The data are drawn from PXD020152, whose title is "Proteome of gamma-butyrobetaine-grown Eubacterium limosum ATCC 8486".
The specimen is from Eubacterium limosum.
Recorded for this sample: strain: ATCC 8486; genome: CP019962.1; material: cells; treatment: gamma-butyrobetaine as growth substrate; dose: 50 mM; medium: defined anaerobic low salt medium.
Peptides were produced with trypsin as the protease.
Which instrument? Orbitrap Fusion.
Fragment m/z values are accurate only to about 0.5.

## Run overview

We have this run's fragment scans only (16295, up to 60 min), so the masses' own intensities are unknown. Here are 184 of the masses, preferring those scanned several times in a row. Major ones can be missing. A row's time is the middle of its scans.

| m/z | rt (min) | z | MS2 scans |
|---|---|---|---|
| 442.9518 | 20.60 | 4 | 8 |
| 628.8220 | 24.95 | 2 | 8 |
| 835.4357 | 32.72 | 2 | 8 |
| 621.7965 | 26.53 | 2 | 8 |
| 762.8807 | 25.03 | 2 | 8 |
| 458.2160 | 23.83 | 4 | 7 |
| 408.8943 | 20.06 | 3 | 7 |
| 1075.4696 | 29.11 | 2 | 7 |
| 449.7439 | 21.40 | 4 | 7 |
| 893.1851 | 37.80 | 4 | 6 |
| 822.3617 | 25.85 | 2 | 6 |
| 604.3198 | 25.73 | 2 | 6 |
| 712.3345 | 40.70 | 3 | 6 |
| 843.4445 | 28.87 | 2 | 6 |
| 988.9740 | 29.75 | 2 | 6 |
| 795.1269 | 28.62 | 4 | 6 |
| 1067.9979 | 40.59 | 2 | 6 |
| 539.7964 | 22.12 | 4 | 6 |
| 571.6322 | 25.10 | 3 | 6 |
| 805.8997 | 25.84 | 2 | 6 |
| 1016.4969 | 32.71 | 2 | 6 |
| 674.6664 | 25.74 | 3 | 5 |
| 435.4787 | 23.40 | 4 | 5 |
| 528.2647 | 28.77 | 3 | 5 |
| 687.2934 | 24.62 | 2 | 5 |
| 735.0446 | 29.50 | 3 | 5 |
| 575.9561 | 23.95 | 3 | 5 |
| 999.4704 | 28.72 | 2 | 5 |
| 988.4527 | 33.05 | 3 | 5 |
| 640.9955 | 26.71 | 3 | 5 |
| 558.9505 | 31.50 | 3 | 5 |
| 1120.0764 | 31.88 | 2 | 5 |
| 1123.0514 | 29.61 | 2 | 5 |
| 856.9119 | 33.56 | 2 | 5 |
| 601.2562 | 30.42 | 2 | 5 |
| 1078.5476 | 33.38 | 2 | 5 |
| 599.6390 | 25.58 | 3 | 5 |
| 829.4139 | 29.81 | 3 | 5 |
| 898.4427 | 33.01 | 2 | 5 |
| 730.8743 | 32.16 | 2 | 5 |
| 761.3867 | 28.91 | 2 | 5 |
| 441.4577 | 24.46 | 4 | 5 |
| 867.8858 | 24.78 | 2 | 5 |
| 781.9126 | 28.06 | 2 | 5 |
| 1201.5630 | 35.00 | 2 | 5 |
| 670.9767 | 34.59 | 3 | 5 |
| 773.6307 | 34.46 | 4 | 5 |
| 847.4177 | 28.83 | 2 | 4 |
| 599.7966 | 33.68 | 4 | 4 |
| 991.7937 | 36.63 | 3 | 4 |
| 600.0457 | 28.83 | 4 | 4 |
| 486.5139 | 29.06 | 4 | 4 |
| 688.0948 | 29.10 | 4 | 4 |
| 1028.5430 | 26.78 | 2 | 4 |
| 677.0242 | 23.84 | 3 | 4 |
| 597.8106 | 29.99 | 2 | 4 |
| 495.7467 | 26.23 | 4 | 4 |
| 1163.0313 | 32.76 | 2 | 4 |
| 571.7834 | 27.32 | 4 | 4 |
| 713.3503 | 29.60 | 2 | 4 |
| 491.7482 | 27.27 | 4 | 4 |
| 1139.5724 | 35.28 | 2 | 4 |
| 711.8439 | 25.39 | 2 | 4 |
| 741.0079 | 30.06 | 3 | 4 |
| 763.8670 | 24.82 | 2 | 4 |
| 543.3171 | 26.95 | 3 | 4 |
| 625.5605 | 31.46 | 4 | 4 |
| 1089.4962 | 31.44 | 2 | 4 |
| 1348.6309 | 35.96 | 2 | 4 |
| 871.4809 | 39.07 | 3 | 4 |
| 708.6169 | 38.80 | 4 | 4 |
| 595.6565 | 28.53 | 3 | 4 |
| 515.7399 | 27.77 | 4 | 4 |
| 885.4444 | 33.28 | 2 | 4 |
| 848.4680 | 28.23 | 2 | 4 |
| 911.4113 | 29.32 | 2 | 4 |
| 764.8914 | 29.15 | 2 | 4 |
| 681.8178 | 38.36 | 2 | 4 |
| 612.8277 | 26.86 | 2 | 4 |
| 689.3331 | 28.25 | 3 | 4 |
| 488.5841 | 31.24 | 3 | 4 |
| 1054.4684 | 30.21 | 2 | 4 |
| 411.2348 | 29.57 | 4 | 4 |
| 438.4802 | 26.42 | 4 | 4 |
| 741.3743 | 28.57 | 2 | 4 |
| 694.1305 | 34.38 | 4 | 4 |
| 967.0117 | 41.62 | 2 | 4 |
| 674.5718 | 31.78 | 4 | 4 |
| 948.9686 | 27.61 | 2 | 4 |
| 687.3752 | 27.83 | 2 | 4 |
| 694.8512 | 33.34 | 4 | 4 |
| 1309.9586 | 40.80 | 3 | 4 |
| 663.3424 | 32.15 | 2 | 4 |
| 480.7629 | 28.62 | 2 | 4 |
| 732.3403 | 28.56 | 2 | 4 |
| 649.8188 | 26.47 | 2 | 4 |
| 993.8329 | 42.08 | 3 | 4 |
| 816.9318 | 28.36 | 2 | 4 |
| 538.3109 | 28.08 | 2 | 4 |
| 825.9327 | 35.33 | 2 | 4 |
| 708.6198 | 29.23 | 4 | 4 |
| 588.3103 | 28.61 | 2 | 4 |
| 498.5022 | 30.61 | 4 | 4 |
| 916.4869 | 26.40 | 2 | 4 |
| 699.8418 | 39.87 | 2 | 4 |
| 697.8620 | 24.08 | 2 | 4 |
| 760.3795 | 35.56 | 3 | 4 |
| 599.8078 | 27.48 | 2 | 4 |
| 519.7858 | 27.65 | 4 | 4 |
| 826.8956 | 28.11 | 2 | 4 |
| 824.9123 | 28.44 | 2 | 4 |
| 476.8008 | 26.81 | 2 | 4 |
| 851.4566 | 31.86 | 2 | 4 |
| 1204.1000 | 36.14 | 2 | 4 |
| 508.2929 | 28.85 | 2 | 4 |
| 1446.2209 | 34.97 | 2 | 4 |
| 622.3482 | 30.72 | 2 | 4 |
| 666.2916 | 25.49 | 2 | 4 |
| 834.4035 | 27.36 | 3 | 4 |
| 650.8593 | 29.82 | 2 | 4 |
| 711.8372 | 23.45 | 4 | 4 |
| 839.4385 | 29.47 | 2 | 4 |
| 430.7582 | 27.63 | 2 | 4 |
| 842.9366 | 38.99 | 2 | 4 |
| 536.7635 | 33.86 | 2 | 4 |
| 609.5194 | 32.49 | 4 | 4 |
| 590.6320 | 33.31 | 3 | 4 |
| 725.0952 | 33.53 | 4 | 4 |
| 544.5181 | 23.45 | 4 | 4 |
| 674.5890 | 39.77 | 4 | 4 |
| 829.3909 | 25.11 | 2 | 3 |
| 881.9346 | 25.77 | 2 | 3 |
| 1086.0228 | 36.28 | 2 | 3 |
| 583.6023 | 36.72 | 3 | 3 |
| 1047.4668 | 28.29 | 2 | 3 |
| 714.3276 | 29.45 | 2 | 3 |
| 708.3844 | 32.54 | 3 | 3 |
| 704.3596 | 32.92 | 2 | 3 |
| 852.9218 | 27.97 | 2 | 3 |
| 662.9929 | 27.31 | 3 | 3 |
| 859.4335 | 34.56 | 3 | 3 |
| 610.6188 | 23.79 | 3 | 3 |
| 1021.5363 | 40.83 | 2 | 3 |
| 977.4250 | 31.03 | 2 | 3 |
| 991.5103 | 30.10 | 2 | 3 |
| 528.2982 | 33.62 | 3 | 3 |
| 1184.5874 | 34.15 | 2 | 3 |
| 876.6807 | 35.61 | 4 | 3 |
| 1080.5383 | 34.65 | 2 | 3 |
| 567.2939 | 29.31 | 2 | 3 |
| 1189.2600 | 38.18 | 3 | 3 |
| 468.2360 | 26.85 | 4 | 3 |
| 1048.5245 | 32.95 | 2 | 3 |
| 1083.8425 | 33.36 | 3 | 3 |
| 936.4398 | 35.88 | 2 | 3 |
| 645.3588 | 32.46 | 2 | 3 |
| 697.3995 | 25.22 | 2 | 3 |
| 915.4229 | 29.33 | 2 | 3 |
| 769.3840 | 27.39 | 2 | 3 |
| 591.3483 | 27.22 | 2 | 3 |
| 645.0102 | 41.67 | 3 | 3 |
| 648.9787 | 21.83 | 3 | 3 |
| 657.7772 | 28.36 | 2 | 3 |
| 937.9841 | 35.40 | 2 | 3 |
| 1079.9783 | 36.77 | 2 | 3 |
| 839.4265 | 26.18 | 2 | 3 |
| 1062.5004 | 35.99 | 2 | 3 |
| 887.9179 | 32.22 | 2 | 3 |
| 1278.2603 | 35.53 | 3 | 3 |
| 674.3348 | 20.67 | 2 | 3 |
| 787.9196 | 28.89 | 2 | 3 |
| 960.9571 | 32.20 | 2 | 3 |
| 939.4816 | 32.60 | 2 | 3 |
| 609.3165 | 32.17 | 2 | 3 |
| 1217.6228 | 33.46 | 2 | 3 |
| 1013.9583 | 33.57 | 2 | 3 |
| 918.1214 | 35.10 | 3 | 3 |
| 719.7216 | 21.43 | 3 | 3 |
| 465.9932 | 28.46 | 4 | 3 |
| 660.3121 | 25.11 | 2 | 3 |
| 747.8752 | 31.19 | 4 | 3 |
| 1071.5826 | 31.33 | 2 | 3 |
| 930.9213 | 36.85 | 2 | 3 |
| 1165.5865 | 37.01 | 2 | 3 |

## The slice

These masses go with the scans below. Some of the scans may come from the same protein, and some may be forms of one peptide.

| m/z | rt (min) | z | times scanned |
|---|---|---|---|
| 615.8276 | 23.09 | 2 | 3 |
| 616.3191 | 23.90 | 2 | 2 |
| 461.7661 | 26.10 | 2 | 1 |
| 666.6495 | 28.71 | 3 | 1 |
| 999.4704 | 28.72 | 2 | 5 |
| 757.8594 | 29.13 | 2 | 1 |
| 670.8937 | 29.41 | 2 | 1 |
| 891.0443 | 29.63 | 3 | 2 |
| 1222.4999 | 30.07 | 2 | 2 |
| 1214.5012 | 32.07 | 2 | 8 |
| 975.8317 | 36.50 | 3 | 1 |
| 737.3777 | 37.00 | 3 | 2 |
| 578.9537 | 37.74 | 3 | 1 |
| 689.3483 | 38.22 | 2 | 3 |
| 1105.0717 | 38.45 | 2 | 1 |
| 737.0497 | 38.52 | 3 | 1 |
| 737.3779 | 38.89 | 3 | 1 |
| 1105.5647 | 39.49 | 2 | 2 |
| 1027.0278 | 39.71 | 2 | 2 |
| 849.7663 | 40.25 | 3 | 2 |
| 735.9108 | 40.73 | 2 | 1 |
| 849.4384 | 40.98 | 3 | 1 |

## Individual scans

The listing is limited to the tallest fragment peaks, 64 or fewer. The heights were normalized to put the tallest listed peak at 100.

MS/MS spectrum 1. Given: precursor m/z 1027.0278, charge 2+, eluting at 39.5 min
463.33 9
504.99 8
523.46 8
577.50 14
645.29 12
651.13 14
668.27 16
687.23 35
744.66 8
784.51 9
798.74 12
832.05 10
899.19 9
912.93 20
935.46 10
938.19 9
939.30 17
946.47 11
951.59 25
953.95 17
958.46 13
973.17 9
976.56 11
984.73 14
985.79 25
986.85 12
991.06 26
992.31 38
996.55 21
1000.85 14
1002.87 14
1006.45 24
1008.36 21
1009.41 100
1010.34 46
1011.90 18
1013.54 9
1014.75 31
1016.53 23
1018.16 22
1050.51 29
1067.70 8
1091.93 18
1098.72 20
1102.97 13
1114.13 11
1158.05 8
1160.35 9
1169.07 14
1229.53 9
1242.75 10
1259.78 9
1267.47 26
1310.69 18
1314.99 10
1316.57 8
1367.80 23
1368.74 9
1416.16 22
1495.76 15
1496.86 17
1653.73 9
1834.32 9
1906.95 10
Ion assignments:
577.50 y5
668.27 b8-H2O
951.59 y8
1018.16 prec-H2O^2+
1050.51 y9
1310.69 y11
1367.80 y12
1368.74 y12 13C
1495.76 y14
1496.86 y14 13C
1653.73 y16
1906.95 b19
Rank 1: QASISAGAGFIVC[+57.0215]LTGEIMK
Confidence: highly likely, 90%

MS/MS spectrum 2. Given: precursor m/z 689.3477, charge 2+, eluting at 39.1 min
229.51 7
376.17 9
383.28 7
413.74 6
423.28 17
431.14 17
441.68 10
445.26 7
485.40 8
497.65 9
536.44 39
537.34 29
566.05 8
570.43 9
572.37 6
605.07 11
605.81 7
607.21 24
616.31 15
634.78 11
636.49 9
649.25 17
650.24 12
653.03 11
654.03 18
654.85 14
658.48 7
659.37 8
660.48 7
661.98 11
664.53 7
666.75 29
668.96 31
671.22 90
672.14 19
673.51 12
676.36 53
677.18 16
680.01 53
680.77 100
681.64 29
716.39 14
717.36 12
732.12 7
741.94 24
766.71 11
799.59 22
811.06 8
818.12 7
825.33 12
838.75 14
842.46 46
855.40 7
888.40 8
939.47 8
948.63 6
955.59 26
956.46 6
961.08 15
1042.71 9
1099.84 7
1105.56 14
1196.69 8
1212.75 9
Ion assignments:
423.28 y4
536.44 y5
572.37 b5
658.48 a6
680.77 prec-H2O^2+
825.33 b8-NH3
842.46 b8
955.59 b9
956.46 b9 13C
1042.71 b10
1099.84 b11
1212.75 b12
Rank 1: IDVDENGVISGLF
Confidence: almost certain, 99%

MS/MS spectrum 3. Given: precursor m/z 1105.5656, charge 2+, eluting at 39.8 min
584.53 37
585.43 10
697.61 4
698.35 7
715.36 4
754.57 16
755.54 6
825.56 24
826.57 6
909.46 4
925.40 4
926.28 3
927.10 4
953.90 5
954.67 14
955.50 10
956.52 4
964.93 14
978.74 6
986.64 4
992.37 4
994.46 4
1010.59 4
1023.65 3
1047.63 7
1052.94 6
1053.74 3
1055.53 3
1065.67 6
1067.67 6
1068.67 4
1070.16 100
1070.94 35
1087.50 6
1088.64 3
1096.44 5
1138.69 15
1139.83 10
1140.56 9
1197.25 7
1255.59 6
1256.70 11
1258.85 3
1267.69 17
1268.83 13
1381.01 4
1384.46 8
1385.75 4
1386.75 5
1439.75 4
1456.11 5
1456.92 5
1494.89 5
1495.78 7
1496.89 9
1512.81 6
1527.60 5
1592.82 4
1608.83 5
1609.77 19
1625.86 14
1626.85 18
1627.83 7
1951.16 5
Ion assignments:
584.53 y5
585.43 y5 13C
697.61 y6
698.35 b6-NH3
715.36 b6
754.57 y7
755.54 y7 13C
825.56 y8
826.57 y8 13C
925.40 b8-H2O
926.28 b8-H2O 13C
927.10 y17^2+
954.67 y9
955.50 y9 13C
1055.53 b9-NH3
1067.67 y10
1068.67 y10 13C
1138.69 y11
1139.83 y11 13C
1256.70 b11
1267.69 y12
1268.83 y12 13C
1381.01 y13
1385.75 b12
1439.75 b13-NH3
1496.89 b14-NH3
1608.83 b15-H2O
1609.77 b15-NH3
1626.85 b15
1627.83 b15 13C
1951.16 b18
Rank 1: DELNNEN[+0.9840]LEALEAGLPNLLK
Confidence: about even, 40%
Lower-ranked matches: DELNN[+0.9840]ENLEALEAGLPNLLK (less likely, 30%); DELN[+0.9840]NENLEALEAGLPNLLK (less likely, 25%)
The fragments leave the site open.

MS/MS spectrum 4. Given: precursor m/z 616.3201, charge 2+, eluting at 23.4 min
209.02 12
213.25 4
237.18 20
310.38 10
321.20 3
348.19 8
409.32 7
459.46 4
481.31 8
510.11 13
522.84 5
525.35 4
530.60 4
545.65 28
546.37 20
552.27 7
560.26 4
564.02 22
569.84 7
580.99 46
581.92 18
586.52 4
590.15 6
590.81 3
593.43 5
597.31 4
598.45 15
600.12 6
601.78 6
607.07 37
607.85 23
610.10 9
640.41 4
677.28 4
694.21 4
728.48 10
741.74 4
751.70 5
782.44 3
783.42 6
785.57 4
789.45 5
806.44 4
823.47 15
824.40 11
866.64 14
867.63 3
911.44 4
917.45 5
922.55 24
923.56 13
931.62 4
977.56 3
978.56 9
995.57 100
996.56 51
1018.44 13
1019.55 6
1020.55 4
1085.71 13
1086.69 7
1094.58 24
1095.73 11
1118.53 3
Ion assignments:
237.18 b2
310.38 y2
348.19 b3-H2O
409.32 y3
593.43 b5
607.07 prec-H2O^2+
806.44 b7-NH3
823.47 b7
866.64 y7
867.63 y7 13C
922.55 b8
923.56 b8 13C
977.56 y8-H2O
978.56 y8-NH3
995.57 y8
996.56 y8 13C
1085.71 b9
1086.69 b9 13C
1094.58 y9
1095.73 y9 13C
Rank 1: HVENITQ[+0.9840]VYK
Confidence: about even, 50%
Lower-ranked matches: HVEN[+0.9840]ITQVYK (about even, 45%)
The fragments leave the site open.

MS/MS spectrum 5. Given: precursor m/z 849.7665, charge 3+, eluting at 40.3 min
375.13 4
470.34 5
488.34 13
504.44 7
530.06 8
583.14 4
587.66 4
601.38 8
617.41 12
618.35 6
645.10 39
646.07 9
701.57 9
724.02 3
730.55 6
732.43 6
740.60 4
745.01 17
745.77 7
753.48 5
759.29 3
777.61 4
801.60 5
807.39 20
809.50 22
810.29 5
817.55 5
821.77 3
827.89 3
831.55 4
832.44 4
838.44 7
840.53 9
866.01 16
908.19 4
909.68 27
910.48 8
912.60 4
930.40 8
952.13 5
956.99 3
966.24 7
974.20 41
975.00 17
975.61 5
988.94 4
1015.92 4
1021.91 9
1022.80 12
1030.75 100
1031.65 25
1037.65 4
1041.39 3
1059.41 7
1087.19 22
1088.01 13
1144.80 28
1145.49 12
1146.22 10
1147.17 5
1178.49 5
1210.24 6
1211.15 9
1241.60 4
Ion assignments:
470.34 b5-H2O
488.34 b5
504.44 y4
601.38 b6
617.41 y5
618.35 y5 13C
645.10 y11^2+
701.57 y12^2+
730.55 b7
745.01 y13^2+
807.39 y21^3+
809.50 y14^2+
817.55 b8
831.55 y7
866.01 y15^2+
909.68 y16^2+
930.40 b9
966.24 b18^2+
974.20 y17^2+
1022.80 b19^2+
1030.75 y18^2+
1059.41 b10
1087.19 b20^2+ or y19^2+
1144.80 y20^2+
1210.24 y21^2+
1241.60 b12-H2O
Rank 1: GAMDIIESIESLN[+0.9840]DVKDVLELSR
Confidence: highly likely, 90%

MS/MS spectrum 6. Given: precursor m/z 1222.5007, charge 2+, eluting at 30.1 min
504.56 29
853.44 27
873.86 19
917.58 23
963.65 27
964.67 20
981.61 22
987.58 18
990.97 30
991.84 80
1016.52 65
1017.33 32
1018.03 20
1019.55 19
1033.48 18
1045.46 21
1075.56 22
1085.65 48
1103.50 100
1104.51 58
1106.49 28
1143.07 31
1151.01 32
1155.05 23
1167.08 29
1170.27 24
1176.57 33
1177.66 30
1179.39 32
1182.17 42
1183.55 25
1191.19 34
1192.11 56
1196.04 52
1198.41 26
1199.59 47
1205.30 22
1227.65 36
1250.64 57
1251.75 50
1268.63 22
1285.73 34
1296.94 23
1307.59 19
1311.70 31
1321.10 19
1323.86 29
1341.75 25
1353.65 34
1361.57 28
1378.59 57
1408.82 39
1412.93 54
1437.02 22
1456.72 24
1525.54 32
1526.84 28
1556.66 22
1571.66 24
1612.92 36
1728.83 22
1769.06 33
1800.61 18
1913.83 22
Ion assignments:
853.44 y7
1016.52 y8
1017.33 y8 13C
1103.50 y9
1104.51 y9 13C
1176.57 b10-H2O
1177.66 b10-H2O 13C
1250.64 y10
1251.75 y10 13C
1341.75 b11
1361.57 y11-NH3
1378.59 y11
1525.54 y12
1612.92 y13
Rank 1: LC[+57.0215]EEGENSFQFSYEDDM[+15.9949]SIK
Confidence: highly likely, 90%

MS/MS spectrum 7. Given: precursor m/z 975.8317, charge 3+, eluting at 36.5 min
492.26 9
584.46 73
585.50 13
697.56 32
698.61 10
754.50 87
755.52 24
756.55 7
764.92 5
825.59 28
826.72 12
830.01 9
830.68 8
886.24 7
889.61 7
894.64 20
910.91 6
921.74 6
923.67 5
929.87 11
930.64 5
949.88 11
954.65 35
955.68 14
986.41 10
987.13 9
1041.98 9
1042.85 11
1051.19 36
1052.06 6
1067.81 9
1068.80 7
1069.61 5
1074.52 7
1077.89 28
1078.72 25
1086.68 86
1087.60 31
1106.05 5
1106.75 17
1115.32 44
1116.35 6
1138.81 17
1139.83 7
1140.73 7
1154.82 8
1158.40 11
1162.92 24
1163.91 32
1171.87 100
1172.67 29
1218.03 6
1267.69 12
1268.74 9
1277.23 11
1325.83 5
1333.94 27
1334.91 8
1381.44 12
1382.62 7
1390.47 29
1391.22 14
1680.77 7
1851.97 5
Ion assignments:
492.26 b5
584.46 y5
585.50 y5 13C
697.56 y6
698.61 y6 13C
754.50 y7
755.52 y7 13C
825.59 y8
826.72 y8 13C
830.01 b15^2+
894.64 b16^2+
929.87 b17^2+
954.65 y9
955.68 y9 13C
986.41 b18^2+
1041.98 b19-H2O^2+
1051.19 b19^2+
1067.81 y10
1068.80 y10 13C
1074.52 b10
1086.68 b20^2+
1106.05 b21-H2O^2+
1115.32 b21^2+
1138.81 y11
1139.83 y11 13C
1162.92 b22-H2O^2+
1171.87 b22^2+
1218.03 y22^2+
1277.23 b24^2+
1333.94 b25^2+
1381.44 b26-H2O^2+
1390.47 b26^2+
1851.97 y17
Rank 1: YN[+0.9840]GGVPKDELNNENLEALEAGLPNLLK
Confidence: highly likely, 95%

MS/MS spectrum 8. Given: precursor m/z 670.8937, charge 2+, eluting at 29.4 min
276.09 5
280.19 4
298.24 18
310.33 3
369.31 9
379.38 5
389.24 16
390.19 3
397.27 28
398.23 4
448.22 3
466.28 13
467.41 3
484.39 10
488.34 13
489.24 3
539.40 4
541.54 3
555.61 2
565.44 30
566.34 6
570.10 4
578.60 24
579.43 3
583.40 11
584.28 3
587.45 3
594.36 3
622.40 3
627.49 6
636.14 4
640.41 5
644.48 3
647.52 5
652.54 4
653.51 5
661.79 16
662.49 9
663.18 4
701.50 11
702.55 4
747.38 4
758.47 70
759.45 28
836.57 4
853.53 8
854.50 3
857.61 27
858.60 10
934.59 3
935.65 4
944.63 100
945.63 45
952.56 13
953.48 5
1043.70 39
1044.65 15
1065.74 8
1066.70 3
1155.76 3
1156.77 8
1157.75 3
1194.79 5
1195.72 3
Ion assignments:
276.09 y2
280.19 b3-H2O
298.24 b3
369.31 a4
379.38 b4-H2O
389.24 y3
390.19 y3 13C
397.27 b4
398.23 b4 13C
466.28 b5-H2O
467.41 b5-H2O 13C
484.39 b5
488.34 y4
489.24 y4 13C
565.44 b6-H2O
566.34 b6-H2O 13C
583.40 b6
584.28 b6 13C
587.45 y5
622.40 b7-H2O
627.49 y12^2+
640.41 b7
661.79 prec-H2O^2+
701.50 y6
702.55 y6 13C
758.47 y7
759.45 y7 13C
836.57 b9-NH3
853.53 b9
854.50 b9 13C
857.61 y8
858.60 y8 13C
934.59 b10-H2O
935.65 b10-NH3
944.63 y9
945.63 y9 13C
952.56 b10
953.48 b10 13C
1043.70 y10
1044.65 y10 13C
1065.74 b11
1066.70 b11 13C
1156.77 y11
1157.75 y11 13C
1194.79 b12
1195.72 b12 13C
Rank 1: SPIVSVGNVVIEK
Confidence: almost certain, 99%

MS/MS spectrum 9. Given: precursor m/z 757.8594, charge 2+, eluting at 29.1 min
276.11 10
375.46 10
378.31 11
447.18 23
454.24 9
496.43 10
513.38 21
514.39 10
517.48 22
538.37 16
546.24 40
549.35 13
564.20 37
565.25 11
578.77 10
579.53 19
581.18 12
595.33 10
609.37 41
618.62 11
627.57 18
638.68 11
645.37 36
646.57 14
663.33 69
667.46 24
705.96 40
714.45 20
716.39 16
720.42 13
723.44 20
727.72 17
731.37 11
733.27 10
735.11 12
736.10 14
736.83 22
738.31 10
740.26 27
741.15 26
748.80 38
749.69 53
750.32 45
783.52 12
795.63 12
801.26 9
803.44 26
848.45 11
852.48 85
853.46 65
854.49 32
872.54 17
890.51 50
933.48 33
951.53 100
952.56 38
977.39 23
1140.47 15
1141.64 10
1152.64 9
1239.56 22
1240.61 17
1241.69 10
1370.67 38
Ion assignments:
276.11 y2
447.18 b4-H2O
538.37 y4
546.24 b5-H2O
564.20 b5
565.25 b5 13C
645.37 b6-H2O
646.57 b6-H2O 13C
663.33 b6
667.46 y5
720.42 b7
748.80 prec-H2O^2+
749.69 prec-NH3^2+
848.45 b8
852.48 y7
951.53 y8
952.56 y8 13C
977.39 b9
1140.47 b10
1141.64 b10 13C
1239.56 b11
1240.61 b11 13C
Rank 1: DFDSVVGQEYVTR
Confidence: almost certain, 99%

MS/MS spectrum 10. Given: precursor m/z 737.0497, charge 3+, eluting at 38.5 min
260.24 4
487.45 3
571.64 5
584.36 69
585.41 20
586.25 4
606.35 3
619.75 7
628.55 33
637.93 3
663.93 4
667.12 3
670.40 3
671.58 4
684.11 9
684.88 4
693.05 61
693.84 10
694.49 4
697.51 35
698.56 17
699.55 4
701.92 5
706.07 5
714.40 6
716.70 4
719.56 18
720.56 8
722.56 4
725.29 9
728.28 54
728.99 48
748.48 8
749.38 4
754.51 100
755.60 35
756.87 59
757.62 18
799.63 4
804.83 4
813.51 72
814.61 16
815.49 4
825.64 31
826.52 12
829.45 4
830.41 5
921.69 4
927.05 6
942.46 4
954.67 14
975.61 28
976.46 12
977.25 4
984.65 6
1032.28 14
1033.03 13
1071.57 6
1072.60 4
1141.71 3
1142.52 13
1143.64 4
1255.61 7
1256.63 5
Relative to scan 7, this peptide measures about 716.35 Da lighter. The peaks in common include scan 7's y5, y6, y7, y8 and y9. Shifted by that mass, divided by the ion's charge: scan 7's b18^2+ to 628.55 (b11^2+ here), b19^2+ to 693.05 (b12^2+ here), b20^2+ to 728.28 (b13^2+ here), b21^2+ to 756.87 (b14^2+ here), b22^2+ to 813.51 (b15^2+ here).
Ion assignments:
260.24 y2
487.45 y4
584.36 y5
585.41 y5 13C
628.55 b11^2+
684.11 b12-H2O^2+
693.05 b12^2+
697.51 y6
698.56 y6 13C
719.56 b13-H2O^2+
728.28 b13^2+
754.51 y7
755.60 y7 13C
756.87 b14^2+
813.51 b15^2+
825.64 y8
826.52 y8 13C
829.45 b7
942.46 b8
954.67 y9
975.61 b18^2+
1032.28 b19^2+
1071.57 b9
1072.60 b9 13C
1142.52 b10
1143.64 b10 13C
1255.61 b11
1256.63 b11 13C
Rank 1: DELNNENLEALEAGLPNLLK
Confidence: almost certain, 99%

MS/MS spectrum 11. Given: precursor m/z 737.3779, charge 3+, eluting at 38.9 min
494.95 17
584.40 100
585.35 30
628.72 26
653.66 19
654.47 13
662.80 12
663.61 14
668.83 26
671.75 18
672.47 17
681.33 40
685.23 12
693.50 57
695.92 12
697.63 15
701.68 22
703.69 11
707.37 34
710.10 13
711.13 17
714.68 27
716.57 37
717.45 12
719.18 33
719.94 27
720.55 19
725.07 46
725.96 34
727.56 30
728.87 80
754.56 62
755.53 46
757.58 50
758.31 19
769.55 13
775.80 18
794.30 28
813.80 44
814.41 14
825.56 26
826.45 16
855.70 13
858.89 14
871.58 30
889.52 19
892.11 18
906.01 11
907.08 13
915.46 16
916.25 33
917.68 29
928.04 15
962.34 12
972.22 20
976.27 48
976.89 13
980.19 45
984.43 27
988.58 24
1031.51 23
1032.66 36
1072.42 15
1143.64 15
Ion assignments:
584.40 y5
585.35 y5 13C
693.50 b12^2+
697.63 y6
728.87 b13^2+
754.56 y7
757.58 b14^2+
813.80 b15^2+
825.56 y8
826.45 y8 13C
976.27 b18^2+
1032.66 b19^2+
1072.42 b9
1143.64 b10
Rank 1: DELN[+0.9840]NENLEALEAGLPNLLK
Confidence: less likely, 35%
Lower-ranked matches: DELNN[+0.9840]ENLEALEAGLPNLLK (less likely, 30%); DELNNEN[+0.9840]LEALEAGLPNLLK (less likely, 15%); anything else (less likely, 20%)
The fragments leave the site open.

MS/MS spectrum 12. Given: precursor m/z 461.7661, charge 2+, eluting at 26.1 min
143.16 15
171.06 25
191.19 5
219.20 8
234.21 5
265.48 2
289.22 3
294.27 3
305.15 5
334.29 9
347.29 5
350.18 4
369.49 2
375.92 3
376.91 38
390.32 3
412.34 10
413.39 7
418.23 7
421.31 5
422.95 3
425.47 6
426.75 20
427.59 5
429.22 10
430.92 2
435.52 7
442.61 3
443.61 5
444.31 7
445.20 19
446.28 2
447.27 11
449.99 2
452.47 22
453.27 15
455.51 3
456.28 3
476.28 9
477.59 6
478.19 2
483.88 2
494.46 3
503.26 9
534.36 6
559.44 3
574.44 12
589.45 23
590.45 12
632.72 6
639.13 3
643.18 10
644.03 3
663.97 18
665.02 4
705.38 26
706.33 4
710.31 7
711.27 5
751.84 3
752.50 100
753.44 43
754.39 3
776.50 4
Ion assignments:
143.16 a2
171.06 b2
334.29 b3
347.29 y3
376.91 y6^2+
429.22 b4-H2O
447.27 b4
476.28 y4
589.45 y5
752.50 y6
753.44 y6 13C
776.50 b7
Rank 1: GIYIETVK
Confidence: almost certain, 99%

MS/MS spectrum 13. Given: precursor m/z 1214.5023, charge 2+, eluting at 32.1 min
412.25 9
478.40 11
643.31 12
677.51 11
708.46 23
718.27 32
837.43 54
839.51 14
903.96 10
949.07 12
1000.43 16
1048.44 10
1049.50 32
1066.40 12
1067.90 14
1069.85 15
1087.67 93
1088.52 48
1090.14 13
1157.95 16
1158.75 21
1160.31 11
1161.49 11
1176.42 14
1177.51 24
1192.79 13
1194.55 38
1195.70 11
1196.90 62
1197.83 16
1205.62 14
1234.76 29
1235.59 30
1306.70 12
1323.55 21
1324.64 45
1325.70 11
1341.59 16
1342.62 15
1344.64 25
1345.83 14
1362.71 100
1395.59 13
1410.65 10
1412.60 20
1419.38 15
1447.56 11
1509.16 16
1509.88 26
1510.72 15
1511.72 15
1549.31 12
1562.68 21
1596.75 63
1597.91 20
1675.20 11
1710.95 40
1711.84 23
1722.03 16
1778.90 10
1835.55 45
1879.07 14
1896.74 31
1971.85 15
Against scan 6, the neutral mass is about 16.00 Da lighter. The peaks in common include scan 6's b11. Moved by the same mass: scan 6's y7 to 837.43, y8 to 1000.43, y9 to 1087.67, y10 to 1234.76, y11 to 1362.71.
Ion assignments:
478.40 y4
708.46 y6
718.27 b6
837.43 y7
949.07 y16^2+
1000.43 y8
1048.44 b9-H2O
1049.50 b9-NH3
1066.40 b9
1087.67 y9
1088.52 y9 13C
1176.42 b10-H2O
1177.51 b10-NH3
1194.55 b10
1195.70 b10 13C
1205.62 prec-H2O^2+
1234.76 y10
1323.55 b11-H2O
1324.64 b11-NH3
1325.70 b11-NH3 13C
1341.59 b11
1342.62 b11 13C
1344.64 y11-H2O
1345.83 y11-H2O 13C
1362.71 y11
1410.65 b12-H2O
1509.88 y12
1510.72 y12 13C
1596.75 y13
1597.91 y13 13C
1710.95 y14
1711.84 y14 13C
1835.55 b15
1896.74 y16
Rank 1: LC[+57.0215]EEGENSFQFSYEDDMSIK
Confidence: almost certain, 99%

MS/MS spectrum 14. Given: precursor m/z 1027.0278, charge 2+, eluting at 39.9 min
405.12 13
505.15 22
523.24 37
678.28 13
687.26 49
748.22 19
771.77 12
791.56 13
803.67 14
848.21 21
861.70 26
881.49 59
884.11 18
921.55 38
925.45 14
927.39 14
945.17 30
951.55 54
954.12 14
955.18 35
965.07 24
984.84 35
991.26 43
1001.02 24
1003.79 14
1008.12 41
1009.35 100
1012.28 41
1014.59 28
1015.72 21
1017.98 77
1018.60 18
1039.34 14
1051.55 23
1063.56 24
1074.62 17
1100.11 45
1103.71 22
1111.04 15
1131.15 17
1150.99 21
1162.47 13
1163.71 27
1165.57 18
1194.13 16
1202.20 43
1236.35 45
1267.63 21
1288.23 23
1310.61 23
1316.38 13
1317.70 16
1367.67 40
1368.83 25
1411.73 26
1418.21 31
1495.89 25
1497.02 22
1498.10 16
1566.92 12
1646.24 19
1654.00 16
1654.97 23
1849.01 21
The same precursor as scan 1 and at about the same time. The peaks in common include scan 1's y8, y11, y12, y14 and y16.
Ion assignments:
678.28 y6
791.56 y7
884.11 y17^2+
951.55 y8
1003.79 b11
1017.98 prec-H2O^2+
1163.71 y10
1310.61 y11
1367.67 y12
1368.83 y12 13C
1495.89 y14
1497.02 y14 13C
1566.92 y15
1654.00 y16
Rank 1: QASISAGAGFIVC[+57.0215]LTGEIMK
Confidence: almost certain, 99%

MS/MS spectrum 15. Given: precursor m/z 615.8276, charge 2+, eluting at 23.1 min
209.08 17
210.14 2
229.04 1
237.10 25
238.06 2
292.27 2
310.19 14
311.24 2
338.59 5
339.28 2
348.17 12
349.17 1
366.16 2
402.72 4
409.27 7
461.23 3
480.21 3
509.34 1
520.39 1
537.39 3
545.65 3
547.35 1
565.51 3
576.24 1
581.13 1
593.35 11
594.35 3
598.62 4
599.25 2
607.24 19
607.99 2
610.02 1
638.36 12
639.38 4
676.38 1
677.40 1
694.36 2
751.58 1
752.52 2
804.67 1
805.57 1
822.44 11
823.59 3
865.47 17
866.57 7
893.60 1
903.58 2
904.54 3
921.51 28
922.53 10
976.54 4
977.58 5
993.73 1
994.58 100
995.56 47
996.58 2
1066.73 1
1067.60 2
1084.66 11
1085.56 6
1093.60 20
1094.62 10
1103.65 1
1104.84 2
Ion assignments:
209.08 a2
237.10 b2
310.19 y2
348.17 b3-H2O
366.16 b3
409.27 y3
461.23 b8^2+
480.21 b4
537.39 y4
593.35 b5
594.35 b5 13C
638.36 y5
639.38 y5 13C
694.36 b6
822.44 b7
823.59 b7 13C
865.47 y7
866.57 y7 13C
904.54 b8-NH3
921.51 b8
922.53 b8 13C
976.54 y8-H2O
977.58 y8-NH3
994.58 y8
995.56 y8 13C
1067.60 b9-NH3
1084.66 b9
1085.56 b9 13C
1093.60 y9
1094.62 y9 13C
Rank 1: HVENITQVYK
Confidence: almost certain, 99%

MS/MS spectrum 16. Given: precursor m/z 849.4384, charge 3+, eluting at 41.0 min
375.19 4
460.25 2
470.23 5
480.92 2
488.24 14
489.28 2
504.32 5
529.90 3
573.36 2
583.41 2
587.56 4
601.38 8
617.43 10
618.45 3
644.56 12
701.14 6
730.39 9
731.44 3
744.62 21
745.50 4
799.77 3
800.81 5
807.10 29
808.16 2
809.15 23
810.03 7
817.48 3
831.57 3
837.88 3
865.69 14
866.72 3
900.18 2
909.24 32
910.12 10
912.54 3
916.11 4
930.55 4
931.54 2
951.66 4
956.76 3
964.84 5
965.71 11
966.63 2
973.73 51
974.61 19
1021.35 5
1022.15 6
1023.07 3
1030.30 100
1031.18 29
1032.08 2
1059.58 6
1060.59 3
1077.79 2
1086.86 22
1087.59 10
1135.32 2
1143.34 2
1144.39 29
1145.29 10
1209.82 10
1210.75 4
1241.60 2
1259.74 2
Against scan 5, this peptide measures about 0.98 Da lighter. Shared peaks include that scan's y14^2+, y15^2+, y16^2+, y17^2+, y18^2+, y20^2+, y21^2+ and y21^3+.
Ion assignments:
460.25 a5
470.23 b5-H2O
488.24 b5
489.28 b5 13C
504.32 y4
529.90 y9^2+
583.41 b6-H2O
601.38 b6
617.43 y5
618.45 y5 13C
644.56 y11^2+
701.14 y12^2+
730.39 b7
731.44 b7 13C
744.62 y13^2+
807.10 y21^3+
809.15 y14^2+
817.48 b8
831.57 y7
865.69 y15^2+
909.24 y16^2+
912.54 b9-H2O
916.11 b17^2+
930.55 b9
931.54 b9 13C
965.71 b18^2+
973.73 y17^2+
1022.15 b19^2+
1030.30 y18^2+
1059.58 b10
1060.59 b10 13C
1086.86 y19^2+ or b20^2+
1144.39 y20^2+
1209.82 y21^2+
1259.74 b12
Rank 1: GAMDIIESIESLNDVKDVLELSR
Confidence: almost certain, 99%

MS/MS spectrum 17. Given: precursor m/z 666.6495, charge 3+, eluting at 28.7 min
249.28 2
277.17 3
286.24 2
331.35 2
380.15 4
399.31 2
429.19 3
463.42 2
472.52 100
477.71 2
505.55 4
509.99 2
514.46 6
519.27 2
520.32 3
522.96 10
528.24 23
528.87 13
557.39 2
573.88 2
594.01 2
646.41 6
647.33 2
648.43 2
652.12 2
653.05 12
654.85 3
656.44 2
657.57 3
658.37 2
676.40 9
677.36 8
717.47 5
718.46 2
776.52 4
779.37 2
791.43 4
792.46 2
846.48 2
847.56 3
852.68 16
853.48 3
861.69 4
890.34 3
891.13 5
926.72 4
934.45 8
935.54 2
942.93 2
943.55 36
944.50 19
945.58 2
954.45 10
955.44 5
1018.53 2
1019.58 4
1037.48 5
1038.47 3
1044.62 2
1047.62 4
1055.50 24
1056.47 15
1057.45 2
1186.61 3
Ion assignments:
249.28 a2
277.17 b2
472.52 y9^2+
519.27 b10-H2O^2+
520.32 b5
522.96 y10^2+
528.24 b10^2+
646.41 y6
647.33 y6 13C
648.43 a7
653.05 y12-H2O^2+
676.40 b7
717.47 y7
718.46 y7 13C
791.43 b8
792.46 b8 13C
846.48 y8
852.68 y17-H2O^2+
861.69 y17^2+
891.13 b17^2+
942.93 y18^2+
943.55 y9
944.50 y9 13C
954.45 b9
955.44 b9 13C
1037.48 b10-H2O
1038.47 b10-H2O 13C
1044.62 y10
1055.50 b10
1056.47 b10 13C
Rank 1: IYGADGVDYTPEADAEIAK
Confidence: almost certain, 99%

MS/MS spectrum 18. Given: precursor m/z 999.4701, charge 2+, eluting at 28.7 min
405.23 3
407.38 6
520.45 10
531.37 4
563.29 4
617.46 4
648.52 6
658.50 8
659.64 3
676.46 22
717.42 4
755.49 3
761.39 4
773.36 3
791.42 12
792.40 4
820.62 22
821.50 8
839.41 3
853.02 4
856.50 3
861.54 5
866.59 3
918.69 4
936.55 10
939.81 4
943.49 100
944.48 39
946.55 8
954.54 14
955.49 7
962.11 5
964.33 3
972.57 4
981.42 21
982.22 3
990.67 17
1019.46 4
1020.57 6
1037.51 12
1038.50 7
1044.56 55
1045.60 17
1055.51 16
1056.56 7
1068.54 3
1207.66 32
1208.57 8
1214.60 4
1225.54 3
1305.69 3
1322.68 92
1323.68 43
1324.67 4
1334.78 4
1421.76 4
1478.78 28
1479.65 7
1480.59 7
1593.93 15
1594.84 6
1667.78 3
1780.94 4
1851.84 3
The same neutral mass as scan 17, in a different charge state and at about the same time. Shared peaks include scan 17's b7, b8, b9, b10, y7, y9, y10 and y17^2+.
Ion assignments:
405.23 b4
520.45 b5
531.37 y5
648.52 a7
658.50 b7-H2O
659.64 b7-H2O 13C
676.46 b7
717.42 y7
773.36 b8-H2O
791.42 b8
792.40 b8 13C
861.54 y17^2+
936.55 b9-H2O
943.49 y9
944.48 y9 13C
954.54 b9
955.49 b9 13C
990.67 prec-H2O^2+
1037.51 b10-H2O
1038.50 b10-H2O 13C
1044.56 y10
1045.60 y10 13C
1055.51 b10
1056.56 b10 13C
1207.66 y11
1208.57 y11 13C
1305.69 y12-NH3
1322.68 y12
1323.68 y12 13C
1334.78 b13-H2O
1421.76 y13
1478.78 y14
1479.65 y14 13C
1593.93 y15
1594.84 y15 13C
1667.78 b16
1780.94 b17
1851.84 b18
Rank 1: IYGADGVDYTPEADAEIAK
Confidence: almost certain, 99%

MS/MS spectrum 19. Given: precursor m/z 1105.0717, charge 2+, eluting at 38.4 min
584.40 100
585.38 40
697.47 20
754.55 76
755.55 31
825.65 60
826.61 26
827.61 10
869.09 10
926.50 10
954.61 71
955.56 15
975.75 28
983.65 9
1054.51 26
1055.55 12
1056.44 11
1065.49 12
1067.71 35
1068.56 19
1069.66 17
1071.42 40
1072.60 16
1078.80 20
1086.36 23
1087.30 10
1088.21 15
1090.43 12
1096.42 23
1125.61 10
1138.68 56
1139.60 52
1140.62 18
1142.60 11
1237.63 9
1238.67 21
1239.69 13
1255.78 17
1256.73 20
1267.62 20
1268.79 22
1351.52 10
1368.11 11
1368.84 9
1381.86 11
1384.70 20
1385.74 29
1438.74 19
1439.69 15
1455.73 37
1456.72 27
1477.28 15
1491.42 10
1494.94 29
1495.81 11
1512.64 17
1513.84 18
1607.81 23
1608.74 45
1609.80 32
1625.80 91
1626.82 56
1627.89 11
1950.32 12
The same neutral mass as scan 10, in a different charge state and at about the same time. Shared peaks include that scan's b9, b10, y5, y6, y7, y8 and y9.
Ion assignments:
584.40 y5
585.38 y5 13C
697.47 y6
754.55 y7
755.55 y7 13C
825.65 y8
826.61 y8 13C
926.50 y17^2+
954.61 y9
955.56 y9 13C
1054.51 b9-NH3
1055.55 b9-NH3 13C
1067.71 y10
1068.56 y10 13C
1071.42 b9
1072.60 b9 13C
1096.42 prec-H2O^2+
1125.61 b10-NH3
1138.68 y11
1142.60 b10
1237.63 b11-H2O
1238.67 b11-NH3
1239.69 b11-NH3 13C
1384.70 b12
1438.74 b13-NH3
1439.69 b13-NH3 13C
1455.73 b13
1456.72 b13 13C
1494.94 y14
1495.81 y14 13C
1512.64 b14
1513.84 b14 13C
1607.81 b15-H2O
1608.74 b15-NH3
1609.80 b15-NH3 13C
1625.80 b15
1626.82 b15 13C
Rank 1: DELNNENLEALEAGLPNLLK
Confidence: almost certain, 99%

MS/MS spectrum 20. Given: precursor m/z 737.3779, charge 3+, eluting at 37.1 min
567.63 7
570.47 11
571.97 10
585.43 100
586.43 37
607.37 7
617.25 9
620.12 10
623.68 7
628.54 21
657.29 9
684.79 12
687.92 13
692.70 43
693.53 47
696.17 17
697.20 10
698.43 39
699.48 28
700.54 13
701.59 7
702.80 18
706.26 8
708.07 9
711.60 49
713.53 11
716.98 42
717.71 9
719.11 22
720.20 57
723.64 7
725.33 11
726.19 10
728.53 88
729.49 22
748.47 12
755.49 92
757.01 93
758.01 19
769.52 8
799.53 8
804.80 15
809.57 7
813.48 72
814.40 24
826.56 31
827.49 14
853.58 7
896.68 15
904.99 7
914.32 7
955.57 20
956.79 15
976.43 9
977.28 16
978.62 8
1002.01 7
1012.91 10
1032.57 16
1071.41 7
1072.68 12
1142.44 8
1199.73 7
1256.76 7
Compared with scan 10, the neutral mass is about 0.98 Da heavier. Shared peaks include that scan's b9, b10, b11^2+, b12^2+, b13^2+, b14^2+ and b19^2+.
Ion assignments:
570.47 y11^2+
571.97 b10^2+
585.43 y5
586.43 y5 13C
628.54 b11^2+
692.70 b12^2+
698.43 y6
728.53 b13^2+
748.47 y14^2+
755.49 y7
757.01 b14^2+
809.57 y8-NH3
826.56 y8
827.49 y8 13C
955.57 y9
1032.57 b19^2+
1071.41 b9
1142.44 b10
Rank 1: DELNNENLEALEAGLPN[+0.9840]LLK
Confidence: highly likely, 85%
Lower-ranked matches: anything else (less likely, 15%)

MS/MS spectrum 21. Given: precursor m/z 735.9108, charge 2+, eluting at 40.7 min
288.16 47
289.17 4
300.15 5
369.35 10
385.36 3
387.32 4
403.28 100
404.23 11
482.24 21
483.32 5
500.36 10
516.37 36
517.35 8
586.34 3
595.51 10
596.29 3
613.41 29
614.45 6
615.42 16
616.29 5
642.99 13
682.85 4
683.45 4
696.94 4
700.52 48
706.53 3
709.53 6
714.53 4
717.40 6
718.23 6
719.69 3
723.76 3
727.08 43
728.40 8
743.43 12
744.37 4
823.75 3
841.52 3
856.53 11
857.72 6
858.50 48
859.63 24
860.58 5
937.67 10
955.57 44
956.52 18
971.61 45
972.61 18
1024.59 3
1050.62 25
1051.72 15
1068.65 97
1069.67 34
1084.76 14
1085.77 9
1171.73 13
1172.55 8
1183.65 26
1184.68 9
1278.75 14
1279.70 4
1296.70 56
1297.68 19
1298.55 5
Ion assignments:
288.16 y2
300.15 b3
369.35 b4-H2O
385.36 y3-H2O
387.32 b4
403.28 y3
404.23 y3 13C
482.24 b5-H2O
500.36 b5
516.37 y4
517.35 y4 13C
586.34 y10^2+
613.41 b6
614.45 b6 13C
615.42 y5
616.29 y5 13C
642.99 y11^2+
727.08 prec-H2O^2+
728.40 b7
743.43 y6
744.37 y6 13C
841.52 y7-NH3
856.53 b8
857.72 b8 13C
858.50 y7
859.63 y7 13C
955.57 b9
956.52 b9 13C
971.61 y8
972.61 y8 13C
1050.62 b10-H2O
1051.72 b10-H2O 13C
1068.65 b10
1069.67 b10 13C
1084.76 y9
1085.77 y9 13C
1171.73 y10
1172.55 y10 13C
1183.65 b11
1184.68 b11 13C
1278.75 b12-H2O
1296.70 b12
1297.68 b12 13C
Rank 1: DALSLLDQVIDIR
Confidence: almost certain, 99%

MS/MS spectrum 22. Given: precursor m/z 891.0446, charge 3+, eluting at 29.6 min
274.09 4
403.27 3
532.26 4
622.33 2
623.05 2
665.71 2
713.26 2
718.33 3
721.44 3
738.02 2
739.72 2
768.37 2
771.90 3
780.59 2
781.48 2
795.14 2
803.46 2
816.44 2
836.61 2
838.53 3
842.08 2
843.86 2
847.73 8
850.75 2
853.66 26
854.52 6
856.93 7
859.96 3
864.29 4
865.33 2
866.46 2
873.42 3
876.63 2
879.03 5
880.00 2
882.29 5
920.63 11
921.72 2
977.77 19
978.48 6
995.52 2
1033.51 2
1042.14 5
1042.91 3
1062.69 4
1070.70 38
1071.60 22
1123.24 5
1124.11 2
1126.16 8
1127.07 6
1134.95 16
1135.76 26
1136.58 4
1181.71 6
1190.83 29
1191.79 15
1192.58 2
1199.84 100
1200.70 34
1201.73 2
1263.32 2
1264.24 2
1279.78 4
Against scan 13, the neutral mass is about 243.12 Da heavier. The peaks in common include that scan's b6. Moved by the same mass, divided by the ion's charge: that scan's y4 to 721.44 (y6 here), y16^2+ to 1070.70 (y18^2+ here).
Ion assignments:
274.09 b2
403.27 b3
532.26 b4
622.33 y10^2+
718.33 b6
721.44 y6
836.61 y7
853.66 y21^3+
920.63 y15^2+
977.77 y16^2+
1042.14 y17^2+
1070.70 y18^2+
1126.16 y19-H2O^2+
1134.95 y19^2+
1190.83 y20-H2O^2+ or y20-NH3^2+
1199.84 y20^2+
1279.78 y21^2+
Rank 1: LC[+57.0215]EEGENSFQFSYEDDMSIKDK
Confidence: almost certain, 99%

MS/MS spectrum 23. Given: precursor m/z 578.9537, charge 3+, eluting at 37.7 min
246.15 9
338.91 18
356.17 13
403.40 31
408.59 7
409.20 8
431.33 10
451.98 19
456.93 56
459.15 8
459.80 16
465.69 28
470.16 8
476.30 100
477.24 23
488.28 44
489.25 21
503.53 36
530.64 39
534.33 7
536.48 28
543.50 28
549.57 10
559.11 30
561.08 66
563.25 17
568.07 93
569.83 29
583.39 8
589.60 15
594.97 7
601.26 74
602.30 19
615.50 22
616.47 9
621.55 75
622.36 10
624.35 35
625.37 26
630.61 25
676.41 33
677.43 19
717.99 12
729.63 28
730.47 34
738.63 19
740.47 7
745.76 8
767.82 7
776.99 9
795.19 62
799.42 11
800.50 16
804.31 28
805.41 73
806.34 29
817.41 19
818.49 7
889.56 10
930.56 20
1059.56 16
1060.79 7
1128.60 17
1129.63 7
Against scan 5, this peptide measures about 812.44 Da lighter. Shared peaks include that scan's b5, b6, b7, b8, b9 and b10. Moved by the same mass, divided by the ion's charge: scan 5's y13^2+ to 338.91 (y6^2+ here), y14^2+ to 403.40 (y7^2+ here), y15^2+ to 459.80 (y8^2+ here), y16^2+ to 503.53 (y9^2+ here), y17^2+ to 568.07 (y10^2+ here).
Ion assignments:
246.15 y2
338.91 y6^2+
403.40 y7^2+
409.20 b8^2+
456.93 b9-H2O^2+
459.80 y8^2+
465.69 b9^2+
476.30 y4
477.24 y4 13C
488.28 b5
503.53 y9^2+
530.64 b10^2+
568.07 y10^2+
583.39 b6-H2O
601.26 b6
602.30 b6 13C
615.50 y11-H2O^2+
621.55 b12-H2O^2+
624.35 y11^2+
630.61 b12^2+
676.41 y6
677.43 y6 13C
730.47 b7
738.63 y13^2+
795.19 b15^2+
799.42 b8-H2O
804.31 y14^2+
805.41 y7
806.34 y7 13C
817.41 b8
818.49 b8 13C
930.56 b9
1059.56 b10
1128.60 b11-H2O
1129.63 b11-H2O 13C
Rank 1: GAMDIIESIESLN[+0.9840]DVK
Confidence: highly likely, 95%

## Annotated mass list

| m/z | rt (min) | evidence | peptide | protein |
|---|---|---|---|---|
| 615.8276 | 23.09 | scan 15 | HVENITQVYK | fhs |
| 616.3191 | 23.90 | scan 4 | HVENITQ[+0.9840]VYK (site uncertain) | fhs |
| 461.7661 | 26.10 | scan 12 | GIYIETVK | NAD(P)H-dependent oxidoreductase subunit E (A0AAC9QXI3) |
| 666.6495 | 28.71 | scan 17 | IYGADGVDYTPEADAEIAK | fhs |
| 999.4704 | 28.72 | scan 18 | IYGADGVDYTPEADAEIAK | fhs |
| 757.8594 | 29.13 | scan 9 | DFDSVVGQEYVTR | DNA-directed DNA polymerase (A0AAC9QUS2) |
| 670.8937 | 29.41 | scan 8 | SPIVSVGNVVIEK | NAD(P)H-dependent oxidoreductase subunit E (A0AAC9QXI3) |
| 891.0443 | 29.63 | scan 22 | LC[+57.0215]EEGENSFQFSYEDDMSIKDK | fhs |
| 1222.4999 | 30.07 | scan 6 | LC[+57.0215]EEGENSFQFSYEDDM[+15.9949]SIK | fhs |
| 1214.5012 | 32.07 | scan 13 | LC[+57.0215]EEGENSFQFSYEDDMSIK | fhs |
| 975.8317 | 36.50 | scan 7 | YN[+0.9840]GGVPKDELNNENLEALEAGLPNLLK | fhs |
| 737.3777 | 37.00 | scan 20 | DELNNENLEALEAGLPN[+0.9840]LLK | fhs |
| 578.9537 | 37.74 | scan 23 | GAMDIIESIESLN[+0.9840]DVK | NAD(P)H-dependent oxidoreductase subunit E (A0AAC9QXI3) |
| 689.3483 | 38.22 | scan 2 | IDVDENGVISGLF | fhs |
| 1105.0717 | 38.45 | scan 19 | DELNNENLEALEAGLPNLLK | fhs |
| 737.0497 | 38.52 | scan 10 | DELNNENLEALEAGLPNLLK | fhs |
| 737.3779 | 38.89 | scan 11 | DELN[+0.9840]NENLEALEAGLPNLLK (site uncertain) | fhs |
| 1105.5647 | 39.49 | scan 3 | DELNNEN[+0.9840]LEALEAGLPNLLK (site uncertain) | fhs |
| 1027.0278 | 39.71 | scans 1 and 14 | QASISAGAGFIVC[+57.0215]LTGEIMK | fhs |
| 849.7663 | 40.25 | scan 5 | GAMDIIESIESLN[+0.9840]DVKDVLELSR | NAD(P)H-dependent oxidoreductase subunit E (A0AAC9QXI3) |
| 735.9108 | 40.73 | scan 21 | DALSLLDQVIDIR | DNA-directed DNA polymerase (A0AAC9QUS2) |
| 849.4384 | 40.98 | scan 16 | GAMDIIESIESLNDVKDVLELSR | NAD(P)H-dependent oxidoreductase subunit E (A0AAC9QXI3) |

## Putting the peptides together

- Scans 1, 2, 3, 4, 6, 7, 10, 11, 13, 14, 15, 17, 18, 19, 20 and 22: 8 peptides of Formate--tetrahydrofolate ligase (fhs, A0AAC9QSG9). These scans cover residues 338-374, 429-450, 458-476, 515-534 and 547-559 of its 559 residues.
- Scans 5, 8, 12, 16 and 23: 4 peptides of NAD(P)H-dependent oxidoreductase subunit E (B2M23_19315, A0AAC9QXI3). These scans cover residues 18-48 and 59-71 of its 86 residues.
- Scans 9 and 21: 2 peptides of DNA-directed DNA polymerase (B2M23_11710, A0AAC9QUS2). These scans cover residues 14-26 and 216-228 of its 576 residues.